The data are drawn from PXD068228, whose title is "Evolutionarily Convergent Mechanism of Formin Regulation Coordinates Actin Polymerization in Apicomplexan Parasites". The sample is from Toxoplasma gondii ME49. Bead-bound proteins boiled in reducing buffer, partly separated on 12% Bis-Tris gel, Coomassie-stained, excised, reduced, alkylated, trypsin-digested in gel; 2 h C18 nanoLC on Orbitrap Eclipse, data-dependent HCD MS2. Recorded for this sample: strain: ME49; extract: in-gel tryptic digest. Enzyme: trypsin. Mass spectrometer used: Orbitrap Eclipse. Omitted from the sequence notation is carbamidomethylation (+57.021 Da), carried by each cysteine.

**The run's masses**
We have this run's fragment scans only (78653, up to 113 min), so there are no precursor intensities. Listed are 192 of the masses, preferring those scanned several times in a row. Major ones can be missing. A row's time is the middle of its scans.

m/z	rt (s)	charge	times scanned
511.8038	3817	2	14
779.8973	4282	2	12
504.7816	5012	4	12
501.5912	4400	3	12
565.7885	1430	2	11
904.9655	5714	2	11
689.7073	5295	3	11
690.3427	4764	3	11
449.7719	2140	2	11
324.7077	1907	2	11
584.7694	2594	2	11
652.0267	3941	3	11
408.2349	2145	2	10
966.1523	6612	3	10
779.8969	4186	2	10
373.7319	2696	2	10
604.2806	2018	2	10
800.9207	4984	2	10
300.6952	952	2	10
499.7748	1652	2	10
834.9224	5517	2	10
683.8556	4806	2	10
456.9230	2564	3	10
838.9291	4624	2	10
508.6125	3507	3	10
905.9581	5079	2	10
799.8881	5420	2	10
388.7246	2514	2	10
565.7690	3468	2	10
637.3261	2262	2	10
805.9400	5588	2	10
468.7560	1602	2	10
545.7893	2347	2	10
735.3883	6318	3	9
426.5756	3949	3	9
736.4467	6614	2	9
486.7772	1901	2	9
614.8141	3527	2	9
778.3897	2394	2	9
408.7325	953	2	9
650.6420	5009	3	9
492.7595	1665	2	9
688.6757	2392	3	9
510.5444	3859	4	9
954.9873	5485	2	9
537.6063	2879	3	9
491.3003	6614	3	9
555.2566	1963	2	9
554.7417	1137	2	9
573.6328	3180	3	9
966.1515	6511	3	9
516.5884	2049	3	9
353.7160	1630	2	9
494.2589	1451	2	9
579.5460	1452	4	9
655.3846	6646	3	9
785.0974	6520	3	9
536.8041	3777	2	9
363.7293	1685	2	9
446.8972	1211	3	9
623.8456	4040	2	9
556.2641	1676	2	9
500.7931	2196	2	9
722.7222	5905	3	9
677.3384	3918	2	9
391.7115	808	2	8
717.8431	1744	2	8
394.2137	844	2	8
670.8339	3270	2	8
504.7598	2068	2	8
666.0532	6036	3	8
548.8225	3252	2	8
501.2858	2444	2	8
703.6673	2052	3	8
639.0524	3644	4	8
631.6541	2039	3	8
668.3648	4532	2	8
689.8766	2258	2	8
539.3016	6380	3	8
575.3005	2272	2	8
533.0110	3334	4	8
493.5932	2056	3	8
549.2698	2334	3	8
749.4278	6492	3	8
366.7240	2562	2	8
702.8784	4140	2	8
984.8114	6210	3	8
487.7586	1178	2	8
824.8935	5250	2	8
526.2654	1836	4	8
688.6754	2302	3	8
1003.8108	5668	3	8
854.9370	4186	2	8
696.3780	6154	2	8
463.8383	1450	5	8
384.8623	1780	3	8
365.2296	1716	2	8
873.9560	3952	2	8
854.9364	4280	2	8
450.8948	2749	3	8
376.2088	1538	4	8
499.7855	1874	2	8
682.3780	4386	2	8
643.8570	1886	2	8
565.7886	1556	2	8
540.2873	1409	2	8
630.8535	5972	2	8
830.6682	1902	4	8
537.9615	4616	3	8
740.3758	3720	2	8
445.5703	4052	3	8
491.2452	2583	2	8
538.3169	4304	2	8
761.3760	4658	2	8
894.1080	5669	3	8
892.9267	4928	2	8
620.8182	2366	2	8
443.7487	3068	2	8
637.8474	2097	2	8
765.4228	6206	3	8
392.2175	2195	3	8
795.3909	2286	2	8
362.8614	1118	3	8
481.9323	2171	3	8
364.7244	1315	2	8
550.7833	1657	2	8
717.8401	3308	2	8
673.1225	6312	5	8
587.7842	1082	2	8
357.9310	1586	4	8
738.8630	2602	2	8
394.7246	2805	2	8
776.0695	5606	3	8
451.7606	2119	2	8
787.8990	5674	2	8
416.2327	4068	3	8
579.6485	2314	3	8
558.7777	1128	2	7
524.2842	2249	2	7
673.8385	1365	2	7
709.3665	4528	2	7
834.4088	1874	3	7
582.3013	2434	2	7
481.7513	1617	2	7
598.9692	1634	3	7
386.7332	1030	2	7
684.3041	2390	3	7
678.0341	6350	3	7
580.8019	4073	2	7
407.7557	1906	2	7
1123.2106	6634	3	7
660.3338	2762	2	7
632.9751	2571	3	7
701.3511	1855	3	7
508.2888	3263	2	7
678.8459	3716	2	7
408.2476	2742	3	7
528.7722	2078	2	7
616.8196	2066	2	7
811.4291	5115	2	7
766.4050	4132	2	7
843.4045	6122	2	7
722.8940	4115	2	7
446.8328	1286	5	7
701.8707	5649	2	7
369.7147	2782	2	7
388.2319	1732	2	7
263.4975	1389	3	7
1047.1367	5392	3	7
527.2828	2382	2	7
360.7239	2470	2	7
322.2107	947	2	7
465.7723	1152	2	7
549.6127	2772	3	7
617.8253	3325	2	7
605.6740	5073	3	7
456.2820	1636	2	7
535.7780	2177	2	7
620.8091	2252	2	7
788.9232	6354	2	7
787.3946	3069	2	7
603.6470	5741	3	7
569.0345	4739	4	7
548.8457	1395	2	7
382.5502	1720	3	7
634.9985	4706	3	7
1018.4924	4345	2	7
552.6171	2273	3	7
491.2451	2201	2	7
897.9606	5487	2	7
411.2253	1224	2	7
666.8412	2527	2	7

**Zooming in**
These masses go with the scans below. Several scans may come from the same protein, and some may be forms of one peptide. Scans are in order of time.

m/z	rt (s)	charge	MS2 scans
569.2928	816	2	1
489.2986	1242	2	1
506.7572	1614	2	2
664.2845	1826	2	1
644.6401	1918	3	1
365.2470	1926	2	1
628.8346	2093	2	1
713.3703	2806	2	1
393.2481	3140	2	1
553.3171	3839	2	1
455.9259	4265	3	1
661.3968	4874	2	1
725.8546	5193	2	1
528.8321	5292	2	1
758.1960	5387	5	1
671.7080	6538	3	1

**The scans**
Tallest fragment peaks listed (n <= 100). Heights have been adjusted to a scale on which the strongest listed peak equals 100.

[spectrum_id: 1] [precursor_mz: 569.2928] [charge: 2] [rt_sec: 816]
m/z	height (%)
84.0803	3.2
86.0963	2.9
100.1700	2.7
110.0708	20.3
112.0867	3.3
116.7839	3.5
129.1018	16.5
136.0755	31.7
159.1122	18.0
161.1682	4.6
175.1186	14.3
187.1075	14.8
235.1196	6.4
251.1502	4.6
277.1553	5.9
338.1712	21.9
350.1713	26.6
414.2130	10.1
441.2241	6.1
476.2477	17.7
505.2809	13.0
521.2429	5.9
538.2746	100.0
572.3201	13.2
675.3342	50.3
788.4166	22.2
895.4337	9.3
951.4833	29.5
Labelled peaks: y1 +R = 175.1186, y3 +HE = 441.2241, y4 +P = 538.2746, y5 +H = 675.3342, y5(2+) = 338.1712, y6 +L = 788.4166, y7 +Y = 951.4833, y7(2+) = 476.2477, b2 +SV = 187.1075, b3 +Y = 350.1713, y4-17 = 521.2429, a2 = 159.1122, int. HP = 235.1196, int. LH = 251.1502, int. YL = 277.1553, int. YLH = 414.2130, Imm-L/I = 86.0963, Imm-H = 110.0708, Imm-R-17 = 112.0867, Imm-Y = 136.0755
Ranked matches:
  SVYLHPHER | high, 99%
Source protein: Nucleoporin FG repeat region protein (TGME49_313430, S8EXW7)

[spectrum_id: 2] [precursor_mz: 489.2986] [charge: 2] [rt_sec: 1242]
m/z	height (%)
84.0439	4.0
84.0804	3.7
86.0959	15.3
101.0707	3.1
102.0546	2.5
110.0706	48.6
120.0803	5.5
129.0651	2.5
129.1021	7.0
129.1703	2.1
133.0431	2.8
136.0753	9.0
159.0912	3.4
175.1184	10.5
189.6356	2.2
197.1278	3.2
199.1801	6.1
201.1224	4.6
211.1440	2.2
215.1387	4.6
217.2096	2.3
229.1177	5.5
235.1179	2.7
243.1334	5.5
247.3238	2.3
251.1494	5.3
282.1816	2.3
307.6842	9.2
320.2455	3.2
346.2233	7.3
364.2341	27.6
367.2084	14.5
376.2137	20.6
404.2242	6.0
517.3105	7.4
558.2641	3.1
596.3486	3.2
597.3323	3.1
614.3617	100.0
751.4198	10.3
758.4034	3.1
Labelled peaks: y1 +R = 175.1184, y4 +AAS = 404.2242, y5 +L = 517.3105, y6 +P = 614.3617, y6(2+) = 307.6842, y7 +H = 751.4198, y7(2+) = 376.2137, b3 +LLH = 364.2341, y6-18 = 596.3486, y6-17 = 597.3323, y7-18(2+) = 367.2084, b3-18 = 346.2233, a2 = 199.1801, int. PL = 211.1440, int. HP = 235.1179, int. LH = 251.1494, int. PLA = 282.1816, Imm-L/I = 86.0959, Imm-H = 110.0706
Ranked matches:
  LLHPLAASR | high, 99%
Source protein: Nucleoporin FG repeat region protein (TGME49_313430, S8EXW7)

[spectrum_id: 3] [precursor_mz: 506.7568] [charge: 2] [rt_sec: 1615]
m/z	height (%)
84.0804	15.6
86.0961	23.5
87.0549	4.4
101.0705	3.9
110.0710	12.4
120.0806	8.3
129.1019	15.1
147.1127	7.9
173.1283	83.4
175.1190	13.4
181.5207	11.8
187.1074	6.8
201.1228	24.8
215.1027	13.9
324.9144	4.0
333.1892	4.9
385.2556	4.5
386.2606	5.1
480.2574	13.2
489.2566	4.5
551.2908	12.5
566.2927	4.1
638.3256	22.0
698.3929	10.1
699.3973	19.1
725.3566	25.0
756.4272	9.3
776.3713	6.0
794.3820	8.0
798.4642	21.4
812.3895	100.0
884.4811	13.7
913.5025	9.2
Labelled peaks: y1 +R = 175.1190, y3 +AS = 333.1892, y4 +F = 480.2574, y5 +A = 551.2908, y6 +S = 638.3256, y7 +S = 725.3566, y8 +S = 812.3895, b2 +SL = 201.1228, y8-18 = 794.3820, a2 = 173.1283, Imm-L/I = 86.0961, Imm-F = 120.0806
Ranked matches:
  SLSSSAFASR | high, 99%
Source protein: Nucleoporin FG repeat region protein (TGME49_313430, S8EXW7)

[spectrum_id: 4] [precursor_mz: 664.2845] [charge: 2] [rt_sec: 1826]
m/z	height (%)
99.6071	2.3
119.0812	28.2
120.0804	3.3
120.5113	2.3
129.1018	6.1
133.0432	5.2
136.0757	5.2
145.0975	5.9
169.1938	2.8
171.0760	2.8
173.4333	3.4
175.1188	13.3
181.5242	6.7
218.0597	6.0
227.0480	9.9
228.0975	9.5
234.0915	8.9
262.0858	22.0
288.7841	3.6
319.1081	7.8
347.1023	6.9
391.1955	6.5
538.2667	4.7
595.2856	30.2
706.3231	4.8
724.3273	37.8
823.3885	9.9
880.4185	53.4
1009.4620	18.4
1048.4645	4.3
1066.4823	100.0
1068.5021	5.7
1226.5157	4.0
Labelled peaks: y1 +R = 175.1188, y3 +SE = 391.1955, y4 +F = 538.2667, y5 +G = 595.2856, y6 +E = 724.3273, y8 +GV = 880.4185, y9 +E = 1009.4620, y10 +G = 1066.4823, y11 +C = 1226.5157, b2 +TC = 262.0858, b3 +G = 319.1081, y6-18 = 706.3231, y10-18 = 1048.4645, a2 = 234.0915, int. CG = 218.0597, int. CGE = 347.1023, Imm-F = 120.0804, Imm-C(cam) = 133.0432
Ranked matches:
  TCGEGVEGFSER | high, 99%
Source protein: Nucleoporin FG repeat region protein (TGME49_313430, S8EXW7)

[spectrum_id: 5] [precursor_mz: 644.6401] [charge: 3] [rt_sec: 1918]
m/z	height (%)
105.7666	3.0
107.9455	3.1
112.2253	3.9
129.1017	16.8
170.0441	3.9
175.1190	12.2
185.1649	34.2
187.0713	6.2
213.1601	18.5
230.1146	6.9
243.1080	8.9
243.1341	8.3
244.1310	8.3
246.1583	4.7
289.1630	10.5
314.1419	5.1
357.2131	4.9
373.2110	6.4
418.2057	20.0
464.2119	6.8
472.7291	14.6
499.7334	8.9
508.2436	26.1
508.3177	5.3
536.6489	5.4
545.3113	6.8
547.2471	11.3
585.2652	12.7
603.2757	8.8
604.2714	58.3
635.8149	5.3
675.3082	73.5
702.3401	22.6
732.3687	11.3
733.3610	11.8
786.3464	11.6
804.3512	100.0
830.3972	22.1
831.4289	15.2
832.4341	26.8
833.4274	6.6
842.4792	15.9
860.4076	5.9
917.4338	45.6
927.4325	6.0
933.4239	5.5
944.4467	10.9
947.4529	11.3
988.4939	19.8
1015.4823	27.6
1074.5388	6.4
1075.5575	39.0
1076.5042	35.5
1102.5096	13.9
Labelled peaks: y1 +R = 175.1190, y3 +GG = 289.1630, y4 +E = 418.2057, y5 +E = 547.2471, y6 +G = 604.2714, y7 +A = 675.3082, y8 +E = 804.3512, y9 +L = 917.4338, y11 +NA = 1102.5096, b6 = 603.2757, b7 +V = 702.3401, b8 +Q = 830.3972, b9 +N = 944.4467, b9(2+) = 472.7291, b10 +A = 1015.4823, b10(2+) = 508.2436, y8-18 = 786.3464, b6-18 = 585.2652, b9-17(2+) = 464.2119, b10-17(2+) = 499.7334, int. EG = 187.0713, int. QN = 243.1080, int. LE = 243.1341
Ranked matches:
  KEGNSSVQNALEAGEEGGR | high, 99%
Source protein: Nucleoporin FG repeat region protein (TGME49_313430, S8EXW7)

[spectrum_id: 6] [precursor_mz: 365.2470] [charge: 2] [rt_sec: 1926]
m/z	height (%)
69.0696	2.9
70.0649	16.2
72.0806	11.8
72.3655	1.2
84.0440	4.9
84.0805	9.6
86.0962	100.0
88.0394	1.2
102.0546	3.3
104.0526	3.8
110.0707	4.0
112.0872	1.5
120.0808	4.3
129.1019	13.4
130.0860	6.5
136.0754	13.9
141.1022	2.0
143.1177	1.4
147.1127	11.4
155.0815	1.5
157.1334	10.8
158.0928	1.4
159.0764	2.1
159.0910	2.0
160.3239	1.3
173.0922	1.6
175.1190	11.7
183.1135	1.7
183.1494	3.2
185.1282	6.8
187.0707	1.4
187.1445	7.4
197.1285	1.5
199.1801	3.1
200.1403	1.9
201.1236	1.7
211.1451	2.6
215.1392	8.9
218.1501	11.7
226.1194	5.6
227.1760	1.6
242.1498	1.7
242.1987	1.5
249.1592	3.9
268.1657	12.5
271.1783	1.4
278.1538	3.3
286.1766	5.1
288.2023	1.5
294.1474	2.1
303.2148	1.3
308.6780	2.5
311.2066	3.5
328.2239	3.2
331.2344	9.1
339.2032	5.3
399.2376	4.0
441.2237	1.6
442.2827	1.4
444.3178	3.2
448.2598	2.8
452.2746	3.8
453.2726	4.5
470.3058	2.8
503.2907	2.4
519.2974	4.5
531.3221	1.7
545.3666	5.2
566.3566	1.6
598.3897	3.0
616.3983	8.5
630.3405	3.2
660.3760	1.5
Labelled peaks: y1 +K = 147.1127, y2 +A = 218.1501, y3 +L = 331.2344, y4 +L = 444.3178, y5 +T = 545.3666, y6 +A = 616.3983, b2 +IA = 185.1282, b3 +T = 286.1766, y1-18 = 129.1019, y1-17 = 130.0860, y2-18 = 200.1403, y2-17 = 201.1236, y6-18 = 598.3897, b3-18 = 268.1657, a2 = 157.1334, int. AT-18 = 155.0815, int. AT = 173.0922, int. TL-28 = 187.1445, int. TL-18 = 197.1285, int. LL-28 = 199.1801, int. TL = 215.1392, int. LL = 227.1760, int. TLL = 328.2239, Imm-K-17 = 84.0805, Imm-L/I = 86.0962
Ranked matches:
  IATLLAK | fairly high, 95%
Source protein: Nucleoporin FG repeat region protein (TGME49_313430, S8EXW7)

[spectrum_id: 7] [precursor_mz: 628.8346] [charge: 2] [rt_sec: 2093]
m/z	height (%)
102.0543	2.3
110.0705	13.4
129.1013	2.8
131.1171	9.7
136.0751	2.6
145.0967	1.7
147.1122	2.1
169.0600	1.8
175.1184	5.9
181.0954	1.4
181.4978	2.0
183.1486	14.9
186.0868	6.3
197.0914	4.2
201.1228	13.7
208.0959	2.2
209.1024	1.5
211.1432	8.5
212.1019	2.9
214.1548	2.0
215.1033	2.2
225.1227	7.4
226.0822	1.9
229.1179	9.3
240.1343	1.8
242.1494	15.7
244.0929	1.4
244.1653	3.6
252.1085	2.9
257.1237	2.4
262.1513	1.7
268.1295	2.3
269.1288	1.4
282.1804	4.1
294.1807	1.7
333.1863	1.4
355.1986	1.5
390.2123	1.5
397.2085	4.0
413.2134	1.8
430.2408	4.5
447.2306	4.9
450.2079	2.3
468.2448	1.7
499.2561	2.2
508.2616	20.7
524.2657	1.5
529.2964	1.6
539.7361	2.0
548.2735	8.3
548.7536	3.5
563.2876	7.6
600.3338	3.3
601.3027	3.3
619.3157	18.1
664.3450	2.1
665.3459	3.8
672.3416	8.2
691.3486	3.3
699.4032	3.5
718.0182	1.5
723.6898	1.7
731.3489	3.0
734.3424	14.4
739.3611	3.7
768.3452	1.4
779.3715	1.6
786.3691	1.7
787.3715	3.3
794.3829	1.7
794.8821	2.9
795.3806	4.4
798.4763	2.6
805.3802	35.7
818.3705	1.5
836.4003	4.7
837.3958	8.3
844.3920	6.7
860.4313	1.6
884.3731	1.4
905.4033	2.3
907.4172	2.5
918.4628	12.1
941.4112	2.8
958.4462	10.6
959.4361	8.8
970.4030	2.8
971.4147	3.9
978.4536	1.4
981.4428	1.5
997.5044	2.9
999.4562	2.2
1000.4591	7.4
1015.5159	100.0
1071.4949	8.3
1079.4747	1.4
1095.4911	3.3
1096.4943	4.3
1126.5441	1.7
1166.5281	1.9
Labelled peaks: y1 +R = 175.1184, y4 +SAG = 390.2123, y5 +G = 447.2306, y6 +T = 548.2735, y7 +A = 619.3157, y8 +D = 734.3424, y9 +A = 805.3802, y10 +L = 918.4628, y11 +P = 1015.5159, y11(2+) = 508.2616, b2 +IQ = 242.1494, y7-18 = 601.3027, y9-18 = 787.3715, y11-18 = 997.5044, y11-18(2+) = 499.2561, y12-17 = 1126.5441, y12-18(2+) = 563.2876, b2-17 = 225.1227, a2 = 214.1548, int. PL-28 = 183.1486, int. PL = 211.1432, int. PLA = 282.1804, int. PLAD = 397.2085, int. PLADA = 468.2448
Ranked matches:
  IQPLADATGSAGR | high, 99%
Source protein: Nucleoporin FG repeat region protein (TGME49_313430, S8EXW7)

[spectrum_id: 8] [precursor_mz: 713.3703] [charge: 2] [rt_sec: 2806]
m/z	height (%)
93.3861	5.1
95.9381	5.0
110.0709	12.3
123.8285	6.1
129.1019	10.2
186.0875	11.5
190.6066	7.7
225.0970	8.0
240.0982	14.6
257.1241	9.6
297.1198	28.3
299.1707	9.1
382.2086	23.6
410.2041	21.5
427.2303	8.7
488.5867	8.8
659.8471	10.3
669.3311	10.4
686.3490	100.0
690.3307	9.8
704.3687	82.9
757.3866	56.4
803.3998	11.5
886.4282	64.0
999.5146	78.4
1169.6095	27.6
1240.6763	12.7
Labelled peaks: y6 = 686.3490, y7 +A = 757.3866, y8 +E = 886.4282, y9 +L = 999.5146, y11 +GL = 1169.6095, b2 +QG = 186.0875, b3 +A = 257.1241, b5 +GL = 427.2303, b3-17 = 240.0982, b4-17 = 297.1198, b5-17 = 410.2041, prec-18(2+) = 704.3687, int. GAGL = 299.1707
Ranked matches:
  QGAGLLEAPPTSER | fairly high, 90%
Source protein: Nucleoporin FG repeat region protein (TGME49_313430, S8EXW7)

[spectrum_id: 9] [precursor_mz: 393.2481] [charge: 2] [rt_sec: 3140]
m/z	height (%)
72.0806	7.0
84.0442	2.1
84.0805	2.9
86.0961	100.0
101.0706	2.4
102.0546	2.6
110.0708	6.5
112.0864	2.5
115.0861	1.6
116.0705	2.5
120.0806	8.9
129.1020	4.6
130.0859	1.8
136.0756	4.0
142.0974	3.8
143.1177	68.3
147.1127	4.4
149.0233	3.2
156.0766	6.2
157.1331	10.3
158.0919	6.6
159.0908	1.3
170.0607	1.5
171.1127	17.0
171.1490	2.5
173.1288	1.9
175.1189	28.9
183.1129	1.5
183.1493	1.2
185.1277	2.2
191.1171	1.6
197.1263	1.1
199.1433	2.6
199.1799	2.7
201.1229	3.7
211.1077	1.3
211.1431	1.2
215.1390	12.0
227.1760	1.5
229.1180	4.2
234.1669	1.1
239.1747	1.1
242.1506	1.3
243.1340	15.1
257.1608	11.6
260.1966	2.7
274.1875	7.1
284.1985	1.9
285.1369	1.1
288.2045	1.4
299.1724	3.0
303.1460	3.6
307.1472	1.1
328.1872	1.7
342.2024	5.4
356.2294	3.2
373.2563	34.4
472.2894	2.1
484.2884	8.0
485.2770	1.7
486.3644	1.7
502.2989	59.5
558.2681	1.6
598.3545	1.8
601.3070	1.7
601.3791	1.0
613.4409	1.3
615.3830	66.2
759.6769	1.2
Labelled peaks: y1 +R = 175.1189, y2 +V = 274.1875, y3 +V = 373.2563, y4 +E = 502.2989, y5 +L = 615.3830, b2 +GL = 171.1127, b3 +L = 284.1985, y1-17 = 158.0919, y2-17 = 257.1608, y3-17 = 356.2294, y4-18 = 484.2884, y4-17 = 485.2770, y5-17 = 598.3545, a2 = 143.1177, int. VV-28 = 171.1490, int. VV = 199.1433, int. LL-28 = 199.1799, int. EV-28 = 201.1229, int. EV-18 = 211.1077, int. LE-28 = 215.1390, int. LL = 227.1760, int. EV = 229.1180, int. LE = 243.1340, int. EVV = 328.1872, int. LEV = 342.2024, Imm-V = 72.0806, Imm-E-18 = 84.0442, Imm-L/I = 86.0961, Imm-E = 102.0546, Imm-R-17 = 112.0864
Ranked matches:
  GLLEVVR | high, 98%
Source protein: Nucleoporin FG repeat region protein (TGME49_313430, S8EXW7)

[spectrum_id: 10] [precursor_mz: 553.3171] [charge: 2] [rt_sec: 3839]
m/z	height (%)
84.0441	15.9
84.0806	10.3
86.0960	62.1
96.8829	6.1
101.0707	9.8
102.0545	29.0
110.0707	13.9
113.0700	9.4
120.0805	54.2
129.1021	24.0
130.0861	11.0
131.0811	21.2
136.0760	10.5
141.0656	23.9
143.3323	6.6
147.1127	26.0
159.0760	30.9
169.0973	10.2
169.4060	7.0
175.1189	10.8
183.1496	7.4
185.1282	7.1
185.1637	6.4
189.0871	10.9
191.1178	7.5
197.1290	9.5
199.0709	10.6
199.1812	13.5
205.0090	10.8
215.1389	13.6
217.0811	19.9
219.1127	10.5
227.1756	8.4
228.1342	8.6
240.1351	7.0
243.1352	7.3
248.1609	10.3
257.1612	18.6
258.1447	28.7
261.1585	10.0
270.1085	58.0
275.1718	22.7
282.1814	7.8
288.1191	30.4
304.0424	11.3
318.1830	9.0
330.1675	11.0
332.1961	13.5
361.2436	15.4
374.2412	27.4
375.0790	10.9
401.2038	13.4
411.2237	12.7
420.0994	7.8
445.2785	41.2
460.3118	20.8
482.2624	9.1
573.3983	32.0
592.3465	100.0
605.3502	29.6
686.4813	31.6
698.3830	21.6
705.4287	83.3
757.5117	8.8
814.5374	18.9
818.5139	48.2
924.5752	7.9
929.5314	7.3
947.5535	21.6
Labelled peaks: y1 +K = 147.1127, y2 +Q = 275.1718, y3 +V = 374.2412, y4 +A = 445.2785, y5 +F = 592.3465, y6 +L = 705.4287, y7 +L = 818.5139, y8 +E = 947.5535, b2 +AS = 159.0760, b3 +E = 288.1191, b4 +L = 401.2038, y1-18 = 129.1021, y1-17 = 130.0861, y2-18 = 257.1612, y2-17 = 258.1447, b2-18 = 141.0656, b3-18 = 270.1085, a2 = 131.0811, int. SE-28 = 189.0871, int. FA-28 = 191.1178, int. SE-18 = 199.0709, int. LL-28 = 199.1812, int. EL-28 = 215.1389, int. SE = 217.0811, int. FA = 219.1127, int. LL = 227.1756, int. VQ = 228.1342, int. EL = 243.1352, int. LF = 261.1585, int. FAV = 318.1830, int. SEL = 330.1675, int. LFA = 332.1961, Imm-E-18 = 84.0441, Imm-K-17 = 84.0806, Imm-L/I = 86.0960, Imm-Q = 101.0707, Imm-E = 102.0545, Imm-F = 120.0805
Ranked matches:
  ASELLFAVQK | high, 99%
Source protein: Nucleoporin FG repeat region protein (TGME49_313430, S8EXW7)

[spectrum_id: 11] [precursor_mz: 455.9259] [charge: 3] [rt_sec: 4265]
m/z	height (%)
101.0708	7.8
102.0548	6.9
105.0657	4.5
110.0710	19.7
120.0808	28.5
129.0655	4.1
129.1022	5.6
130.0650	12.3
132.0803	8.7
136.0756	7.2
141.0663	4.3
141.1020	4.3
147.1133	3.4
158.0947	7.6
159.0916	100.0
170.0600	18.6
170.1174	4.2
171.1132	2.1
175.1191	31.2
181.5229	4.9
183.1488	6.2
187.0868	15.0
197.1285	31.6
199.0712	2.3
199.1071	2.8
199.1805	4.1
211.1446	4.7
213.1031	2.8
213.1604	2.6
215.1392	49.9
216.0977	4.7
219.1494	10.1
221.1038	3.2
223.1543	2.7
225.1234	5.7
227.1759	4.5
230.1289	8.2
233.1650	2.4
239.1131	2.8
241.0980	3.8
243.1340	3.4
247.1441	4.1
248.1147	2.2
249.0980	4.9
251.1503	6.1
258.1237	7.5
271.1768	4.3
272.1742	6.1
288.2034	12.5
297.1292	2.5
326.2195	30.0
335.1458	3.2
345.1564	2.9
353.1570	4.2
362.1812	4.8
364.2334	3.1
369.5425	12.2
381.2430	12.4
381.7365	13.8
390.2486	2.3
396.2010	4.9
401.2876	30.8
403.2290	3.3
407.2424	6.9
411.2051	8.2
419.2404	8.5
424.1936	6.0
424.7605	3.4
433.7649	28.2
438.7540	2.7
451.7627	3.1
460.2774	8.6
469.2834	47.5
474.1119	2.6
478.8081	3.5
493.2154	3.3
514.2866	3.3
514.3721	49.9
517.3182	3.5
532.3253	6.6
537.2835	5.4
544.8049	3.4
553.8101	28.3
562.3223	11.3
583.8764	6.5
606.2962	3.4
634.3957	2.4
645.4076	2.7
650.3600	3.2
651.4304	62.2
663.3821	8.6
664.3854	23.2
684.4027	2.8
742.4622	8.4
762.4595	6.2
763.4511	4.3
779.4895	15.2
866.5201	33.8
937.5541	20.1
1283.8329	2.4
Labelled peaks: y1 +R = 175.1191, y2 +L = 288.2034, y3 +L = 401.2876, y4 +L = 514.3721, y5 +H = 651.4304, y5(2+) = 326.2195, y6 +Q = 779.4895, y6(2+) = 390.2486, y7 +S = 866.5201, y7(2+) = 433.7649, y8 +A = 937.5541, y8(2+) = 469.2834, y9(2+) +W = 562.3223, b2 +EL = 243.1340, y1-17 = 158.0947, y2-17 = 271.1768, y6-17 = 762.4595, y6-17(2+) = 381.7365, y7-18(2+) = 424.7605, y8-18(2+) = 460.2774, y9-17(2+) = 553.8101, b2-18 = 225.1234, b3-18 = 411.2051, a1 = 102.0548, a2 = 215.1392, int. LL-28 = 199.1805, int. SQ = 216.0977, int. HL-28 = 223.1543, int. LL = 227.1759, int. WA-28 = 230.1289, int. HL = 251.1503, int. WA = 258.1237, int. SQH-18 = 335.1458, int. WAS = 345.1564, int. SQH = 353.1570, int. HLL = 364.2334, int. ASQH = 424.1936, Imm-Q = 101.0708, Imm-H = 110.0710, Imm-W = 159.0916
Ranked matches:
  ELWASQHLLLR | high, 99%
Source protein: Nucleoporin FG repeat region protein (TGME49_313430, S8EXW7)

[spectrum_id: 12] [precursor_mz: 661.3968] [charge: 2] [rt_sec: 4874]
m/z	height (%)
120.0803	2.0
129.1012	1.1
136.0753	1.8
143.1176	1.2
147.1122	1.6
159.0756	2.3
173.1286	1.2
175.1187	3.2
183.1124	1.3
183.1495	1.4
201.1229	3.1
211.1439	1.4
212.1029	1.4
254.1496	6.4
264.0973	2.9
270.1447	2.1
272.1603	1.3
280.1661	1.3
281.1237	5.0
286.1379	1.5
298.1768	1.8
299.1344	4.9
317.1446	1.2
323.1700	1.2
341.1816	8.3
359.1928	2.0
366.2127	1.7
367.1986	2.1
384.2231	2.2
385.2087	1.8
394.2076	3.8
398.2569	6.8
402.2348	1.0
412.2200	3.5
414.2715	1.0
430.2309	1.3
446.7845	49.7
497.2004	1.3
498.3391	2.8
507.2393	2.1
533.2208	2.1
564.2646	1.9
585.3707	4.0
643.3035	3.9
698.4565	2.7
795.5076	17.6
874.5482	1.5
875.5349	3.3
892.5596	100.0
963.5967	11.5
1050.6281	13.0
Labelled peaks: y1 +R = 175.1187, y4 +PLL = 498.3391, y5 +S = 585.3707, y6 +L = 698.4565, y7 +P = 795.5076, y7(2+) = 398.2569, y8 +P = 892.5596, y8(2+) = 446.7845, y9 +A = 963.5967, y10 +S = 1050.6281, b2 +AS = 159.0756, b3 +L = 272.1603, b4 +S = 359.1928, b5 +A = 430.2309, y8-18 = 874.5482, y8-17 = 875.5349, b3-18 = 254.1496, b4-18 = 341.1816, b5-18 = 412.2200, a5 = 402.2348, int. SL-28 = 173.1286, int. SL-18 = 183.1124, int. PL-28 = 183.1495, int. SL = 201.1229, int. PL = 211.1439, int. PLS-18 = 280.1661, int. PLS = 298.1768
Ranked matches:
  ASLSAPPLSPLLR | high, 99%
Source protein: Nucleoporin FG repeat region protein (TGME49_313430, S8EXW7)

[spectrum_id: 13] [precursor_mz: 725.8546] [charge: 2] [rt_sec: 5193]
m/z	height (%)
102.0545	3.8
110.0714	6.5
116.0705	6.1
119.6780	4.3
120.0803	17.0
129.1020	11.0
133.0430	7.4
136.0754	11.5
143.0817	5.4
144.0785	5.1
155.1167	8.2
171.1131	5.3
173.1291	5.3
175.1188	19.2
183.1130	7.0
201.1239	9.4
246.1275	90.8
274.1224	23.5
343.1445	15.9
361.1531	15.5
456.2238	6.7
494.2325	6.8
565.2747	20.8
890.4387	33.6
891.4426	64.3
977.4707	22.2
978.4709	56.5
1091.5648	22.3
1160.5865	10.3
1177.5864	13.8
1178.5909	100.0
Labelled peaks: y1 +R = 175.1188, y4 +FGD = 494.2325, y5 +A = 565.2747, y8 +PLD = 890.4387, y9 +S = 977.4707, y11 +SL = 1177.5864, b2 +CI = 274.1224, b3 +S = 361.1531, b3-18 = 343.1445, b4-18 = 456.2238, a1 = 133.0430, a2 = 246.1275, int. IS-28 = 173.1291, int. IS-18 = 183.1130, int. IS = 201.1239, Imm-F = 120.0803
Ranked matches:
  CISLSPLDAFGDR | high, 99%
Source protein: Nucleoporin FG repeat region protein (TGME49_313430, S8EXW7)

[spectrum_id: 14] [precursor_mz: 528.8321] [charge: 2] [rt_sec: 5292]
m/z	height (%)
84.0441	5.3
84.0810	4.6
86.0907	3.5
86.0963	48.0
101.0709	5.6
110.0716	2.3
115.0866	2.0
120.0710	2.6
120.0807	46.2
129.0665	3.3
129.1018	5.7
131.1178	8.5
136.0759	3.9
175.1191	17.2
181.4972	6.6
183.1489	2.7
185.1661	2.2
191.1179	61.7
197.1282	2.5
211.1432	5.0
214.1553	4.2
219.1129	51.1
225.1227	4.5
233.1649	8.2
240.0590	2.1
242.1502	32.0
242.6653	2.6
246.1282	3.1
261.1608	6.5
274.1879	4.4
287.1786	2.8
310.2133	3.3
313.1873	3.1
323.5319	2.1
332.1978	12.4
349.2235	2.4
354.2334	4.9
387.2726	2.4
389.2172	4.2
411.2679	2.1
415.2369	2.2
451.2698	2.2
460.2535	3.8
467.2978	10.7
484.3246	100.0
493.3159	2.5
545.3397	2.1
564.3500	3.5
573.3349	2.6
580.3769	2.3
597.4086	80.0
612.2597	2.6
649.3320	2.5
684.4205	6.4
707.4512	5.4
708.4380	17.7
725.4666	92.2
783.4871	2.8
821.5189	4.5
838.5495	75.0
Labelled peaks: y1 +R = 175.1191, y2 +V = 274.1879, y3 +L = 387.2726, y4 +P = 484.3246, y4(2+) = 242.6653, y5 +L = 597.4086, y6 +Q = 725.4666, y7 +L = 838.5495, y8(2+) +F = 493.3159, b2 +AF = 219.1129, b3 +L = 332.1978, b4 +Q = 460.2535, b5 +L = 573.3349, b7 +PL = 783.4871, y4-17 = 467.2978, y5-17 = 580.3769, y6-17 = 708.4380, y7-17 = 821.5189, y7-17(2+) = 411.2679, a2 = 191.1179, int. LP-28 = 183.1489, int. LP = 211.1432, int. LQ-28 = 214.1553, int. FL-28 = 233.1649, int. LQ = 242.1502, int. FL = 261.1608, int. PLV = 310.2133, int. FLQ = 389.2172, Imm-Q-17 = 84.0441, Imm-L/I = 86.0963, Imm-Q = 101.0709, Imm-F = 120.0807
Ranked matches:
  AFLQLPLVR | high, 99%
Source protein: Nucleoporin FG repeat region protein (TGME49_313430, S8EXW7)

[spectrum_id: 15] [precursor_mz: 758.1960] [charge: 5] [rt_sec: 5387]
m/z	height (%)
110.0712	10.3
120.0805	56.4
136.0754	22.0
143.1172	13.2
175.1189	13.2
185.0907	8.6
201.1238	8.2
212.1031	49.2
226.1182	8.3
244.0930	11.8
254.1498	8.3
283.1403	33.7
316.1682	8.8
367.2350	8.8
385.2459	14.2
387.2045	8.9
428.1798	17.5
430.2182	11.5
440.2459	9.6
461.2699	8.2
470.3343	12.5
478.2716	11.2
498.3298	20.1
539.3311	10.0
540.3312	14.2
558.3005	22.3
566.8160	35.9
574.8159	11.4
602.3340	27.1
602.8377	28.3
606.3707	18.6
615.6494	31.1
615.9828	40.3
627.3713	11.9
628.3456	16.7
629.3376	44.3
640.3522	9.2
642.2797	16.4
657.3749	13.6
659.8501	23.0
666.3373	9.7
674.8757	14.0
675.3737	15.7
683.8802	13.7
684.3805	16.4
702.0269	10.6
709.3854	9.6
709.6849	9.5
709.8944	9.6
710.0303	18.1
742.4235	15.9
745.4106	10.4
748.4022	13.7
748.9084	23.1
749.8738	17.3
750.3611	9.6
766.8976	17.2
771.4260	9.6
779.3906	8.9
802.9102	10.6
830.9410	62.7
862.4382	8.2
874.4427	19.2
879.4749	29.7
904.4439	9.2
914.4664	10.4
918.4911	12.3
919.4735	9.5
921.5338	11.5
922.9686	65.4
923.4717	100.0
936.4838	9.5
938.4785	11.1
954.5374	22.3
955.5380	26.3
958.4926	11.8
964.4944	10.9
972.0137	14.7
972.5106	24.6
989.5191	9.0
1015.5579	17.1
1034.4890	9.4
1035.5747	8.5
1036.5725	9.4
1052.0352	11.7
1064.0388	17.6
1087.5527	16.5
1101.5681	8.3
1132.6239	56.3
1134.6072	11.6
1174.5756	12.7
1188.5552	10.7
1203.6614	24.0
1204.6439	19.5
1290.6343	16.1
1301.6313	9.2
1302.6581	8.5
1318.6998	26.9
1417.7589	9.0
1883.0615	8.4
Labelled peaks: y1 +R = 175.1189, y6 = 558.3005, y7 +A = 629.3376, y8 +L = 742.4235, y9 +H = 879.4749, y9(2+) = 440.2459, y11 +GV = 1035.5747, y12 +P = 1132.6239, y12(2+) = 566.8160, y13 +A = 1203.6614, y13(2+) = 602.3340, y14 +D = 1318.6998, y14(2+) = 659.8501, y15 +V = 1417.7589, y15(2+) = 709.3854, y16(2+) +D = 766.8976, y19(2+) +SGA = 874.4427, y20(2+) +P = 922.9686, y20(3+) = 615.6494, y21(2+) +A = 958.4926, y23(3+) +PN = 709.6849, b5 = 606.3707, b8 +PAF = 921.5338, b8(2+) = 461.2699, b13(2+) = 683.8802, b15(2+) +FF = 830.9410, b17(2+) +PN = 936.4838, b18(2+) +A = 972.0137, y4-17 = 387.2045, y20-17(2+) = 914.4664, y27-17(2+) = 1302.6581, b2-18(2+) = 120.0805, b11-18(2+) = 574.8159, b13-18(2+) = 674.8757, b13-17(2+) = 675.3737, b14-18(2+) = 748.4022, b14-17(2+) = 748.9084, int. PS = 185.0907, int. SL = 201.1238, int. PN = 212.1031, int. APG = 226.1182, int. GAD = 244.0930, int. PGV = 254.1498, int. PNA = 283.1403, int. PAF = 316.1682, int. PSGAD = 428.1798, Imm-H = 110.0712, y13(2+) iso1 = 602.8377, y20(3+) iso1 = 615.9828, b13(2+) iso1 = 684.3805, y20(2+) iso1 = 923.4717, b18(2+) iso1 = 972.5106, y11 iso1 = 1036.5725
Ranked matches:
  KQVHLPAFASSLSFFPNAPSGADVDAPGVHLAGPGTAR | high, 99%
Source protein: Nucleoporin FG repeat region protein (TGME49_313430, S8EXW7)

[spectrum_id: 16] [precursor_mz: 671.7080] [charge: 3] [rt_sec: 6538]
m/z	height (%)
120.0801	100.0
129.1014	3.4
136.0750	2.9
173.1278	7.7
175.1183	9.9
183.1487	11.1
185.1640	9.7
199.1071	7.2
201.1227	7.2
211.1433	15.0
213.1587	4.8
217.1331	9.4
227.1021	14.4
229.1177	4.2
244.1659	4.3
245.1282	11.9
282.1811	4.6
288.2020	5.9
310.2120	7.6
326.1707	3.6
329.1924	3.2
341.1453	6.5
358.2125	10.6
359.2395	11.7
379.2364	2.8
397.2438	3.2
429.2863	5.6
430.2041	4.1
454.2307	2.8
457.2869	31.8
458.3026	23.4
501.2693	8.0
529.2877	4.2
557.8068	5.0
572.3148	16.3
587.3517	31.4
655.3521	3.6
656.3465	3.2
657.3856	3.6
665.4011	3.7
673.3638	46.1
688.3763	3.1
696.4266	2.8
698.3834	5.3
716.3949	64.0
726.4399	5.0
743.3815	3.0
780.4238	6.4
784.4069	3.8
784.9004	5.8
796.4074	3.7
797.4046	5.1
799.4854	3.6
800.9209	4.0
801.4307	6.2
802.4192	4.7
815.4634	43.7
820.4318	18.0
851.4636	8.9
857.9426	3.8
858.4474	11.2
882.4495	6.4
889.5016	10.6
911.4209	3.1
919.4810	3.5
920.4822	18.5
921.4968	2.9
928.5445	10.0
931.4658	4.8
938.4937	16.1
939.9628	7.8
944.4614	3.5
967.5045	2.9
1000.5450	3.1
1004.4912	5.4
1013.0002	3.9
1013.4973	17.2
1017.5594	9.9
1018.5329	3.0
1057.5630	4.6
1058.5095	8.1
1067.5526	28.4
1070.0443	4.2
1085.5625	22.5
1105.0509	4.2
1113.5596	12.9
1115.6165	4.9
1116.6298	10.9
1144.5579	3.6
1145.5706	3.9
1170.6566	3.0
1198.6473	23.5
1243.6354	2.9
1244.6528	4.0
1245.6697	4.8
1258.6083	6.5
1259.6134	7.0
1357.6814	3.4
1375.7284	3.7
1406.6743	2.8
Labelled peaks: y1 +R = 175.1183, y2 +L = 288.2020, y3 +A = 359.2395, y4 +V = 458.3026, y5 +E = 587.3517, y6 +E = 716.3949, y7 +V = 815.4634, y8 +L = 928.5445, y13(2+) = 743.3815, b6 = 665.4011, b7 +D = 780.4238, b8 +A = 851.4636, b9 +S = 938.4937, b10 +F = 1085.5625, b11 +L = 1198.6473, y6-18 = 698.3834, b4-18 = 397.2438, b9-18 = 920.4822, b10-18 = 1067.5526, a10 = 1057.5630, a11 = 1170.6566, int. SL-28 = 173.1278, int. LV-28 = 185.1640, int. SL = 201.1227, int. LV = 213.1587, int. VE = 229.1177, Imm-F = 120.0801
Ranked matches:
  TSLLLHDASFLVEEVALR | high, 99%
Source protein: Nucleoporin FG repeat region protein (TGME49_313430, S8EXW7)
Likely co-fragmented peptide: FPLVSIFDADRLPENFFTDGRPK (4+, m/z 671.10): y2 = 244.1659, b2 = 245.1282, b3 = 358.2125, y4 = 457.2869, y5 = 572.3148, y6 = 673.3638, y7 = 820.4318, y8 = 967.5045

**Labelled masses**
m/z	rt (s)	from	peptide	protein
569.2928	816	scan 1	SVYLHPHER	Nucleoporin FG repeat region protein (S8EXW7)
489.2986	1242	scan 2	LLHPLAASR	Nucleoporin FG repeat region protein (S8EXW7)
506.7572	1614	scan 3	SLSSSAFASR	Nucleoporin FG repeat region protein (S8EXW7)
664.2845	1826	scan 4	TCGEGVEGFSER	Nucleoporin FG repeat region protein (S8EXW7)
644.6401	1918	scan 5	KEGNSSVQNALEAGEEGGR	Nucleoporin FG repeat region protein (S8EXW7)
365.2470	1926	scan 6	IATLLAK	Nucleoporin FG repeat region protein (S8EXW7)
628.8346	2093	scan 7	IQPLADATGSAGR	Nucleoporin FG repeat region protein (S8EXW7)
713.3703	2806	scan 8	QGAGLLEAPPTSER	Nucleoporin FG repeat region protein (S8EXW7)
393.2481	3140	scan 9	GLLEVVR	Nucleoporin FG repeat region protein (S8EXW7)
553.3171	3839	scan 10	ASELLFAVQK	Nucleoporin FG repeat region protein (S8EXW7)
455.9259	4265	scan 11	ELWASQHLLLR	Nucleoporin FG repeat region protein (S8EXW7)
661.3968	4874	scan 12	ASLSAPPLSPLLR	Nucleoporin FG repeat region protein (S8EXW7)
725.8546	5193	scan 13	CISLSPLDAFGDR	Nucleoporin FG repeat region protein (S8EXW7)
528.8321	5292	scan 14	AFLQLPLVR	Nucleoporin FG repeat region protein (S8EXW7)
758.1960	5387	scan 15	KQVHLPAFASSLSFFPNAPSGADVDAPGVHLAGPGTAR	Nucleoporin FG repeat region protein (S8EXW7)
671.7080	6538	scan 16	TSLLLHDASFLVEEVALR	Nucleoporin FG repeat region protein (S8EXW7)

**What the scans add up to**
- Scans 1, 2, 3, 4, 5, 6, 7, 8, 9, 10, 11, 12, 13, 14, 15 and 16: 16 peptides of Nucleoporin FG repeat region protein (TGME49_313430, S8EXW7). These scans cover residues 3629-3637, 3744-3762, 3864-3873, 3875-3887, 3963-3975, 4073-4089, 4096-4107, 4120-4157, 4357-4363, 4425-4433, 4533-4541, 4575-4585, 4591-4603, 4625-4642 and 4705-4718 of its 5638 residues.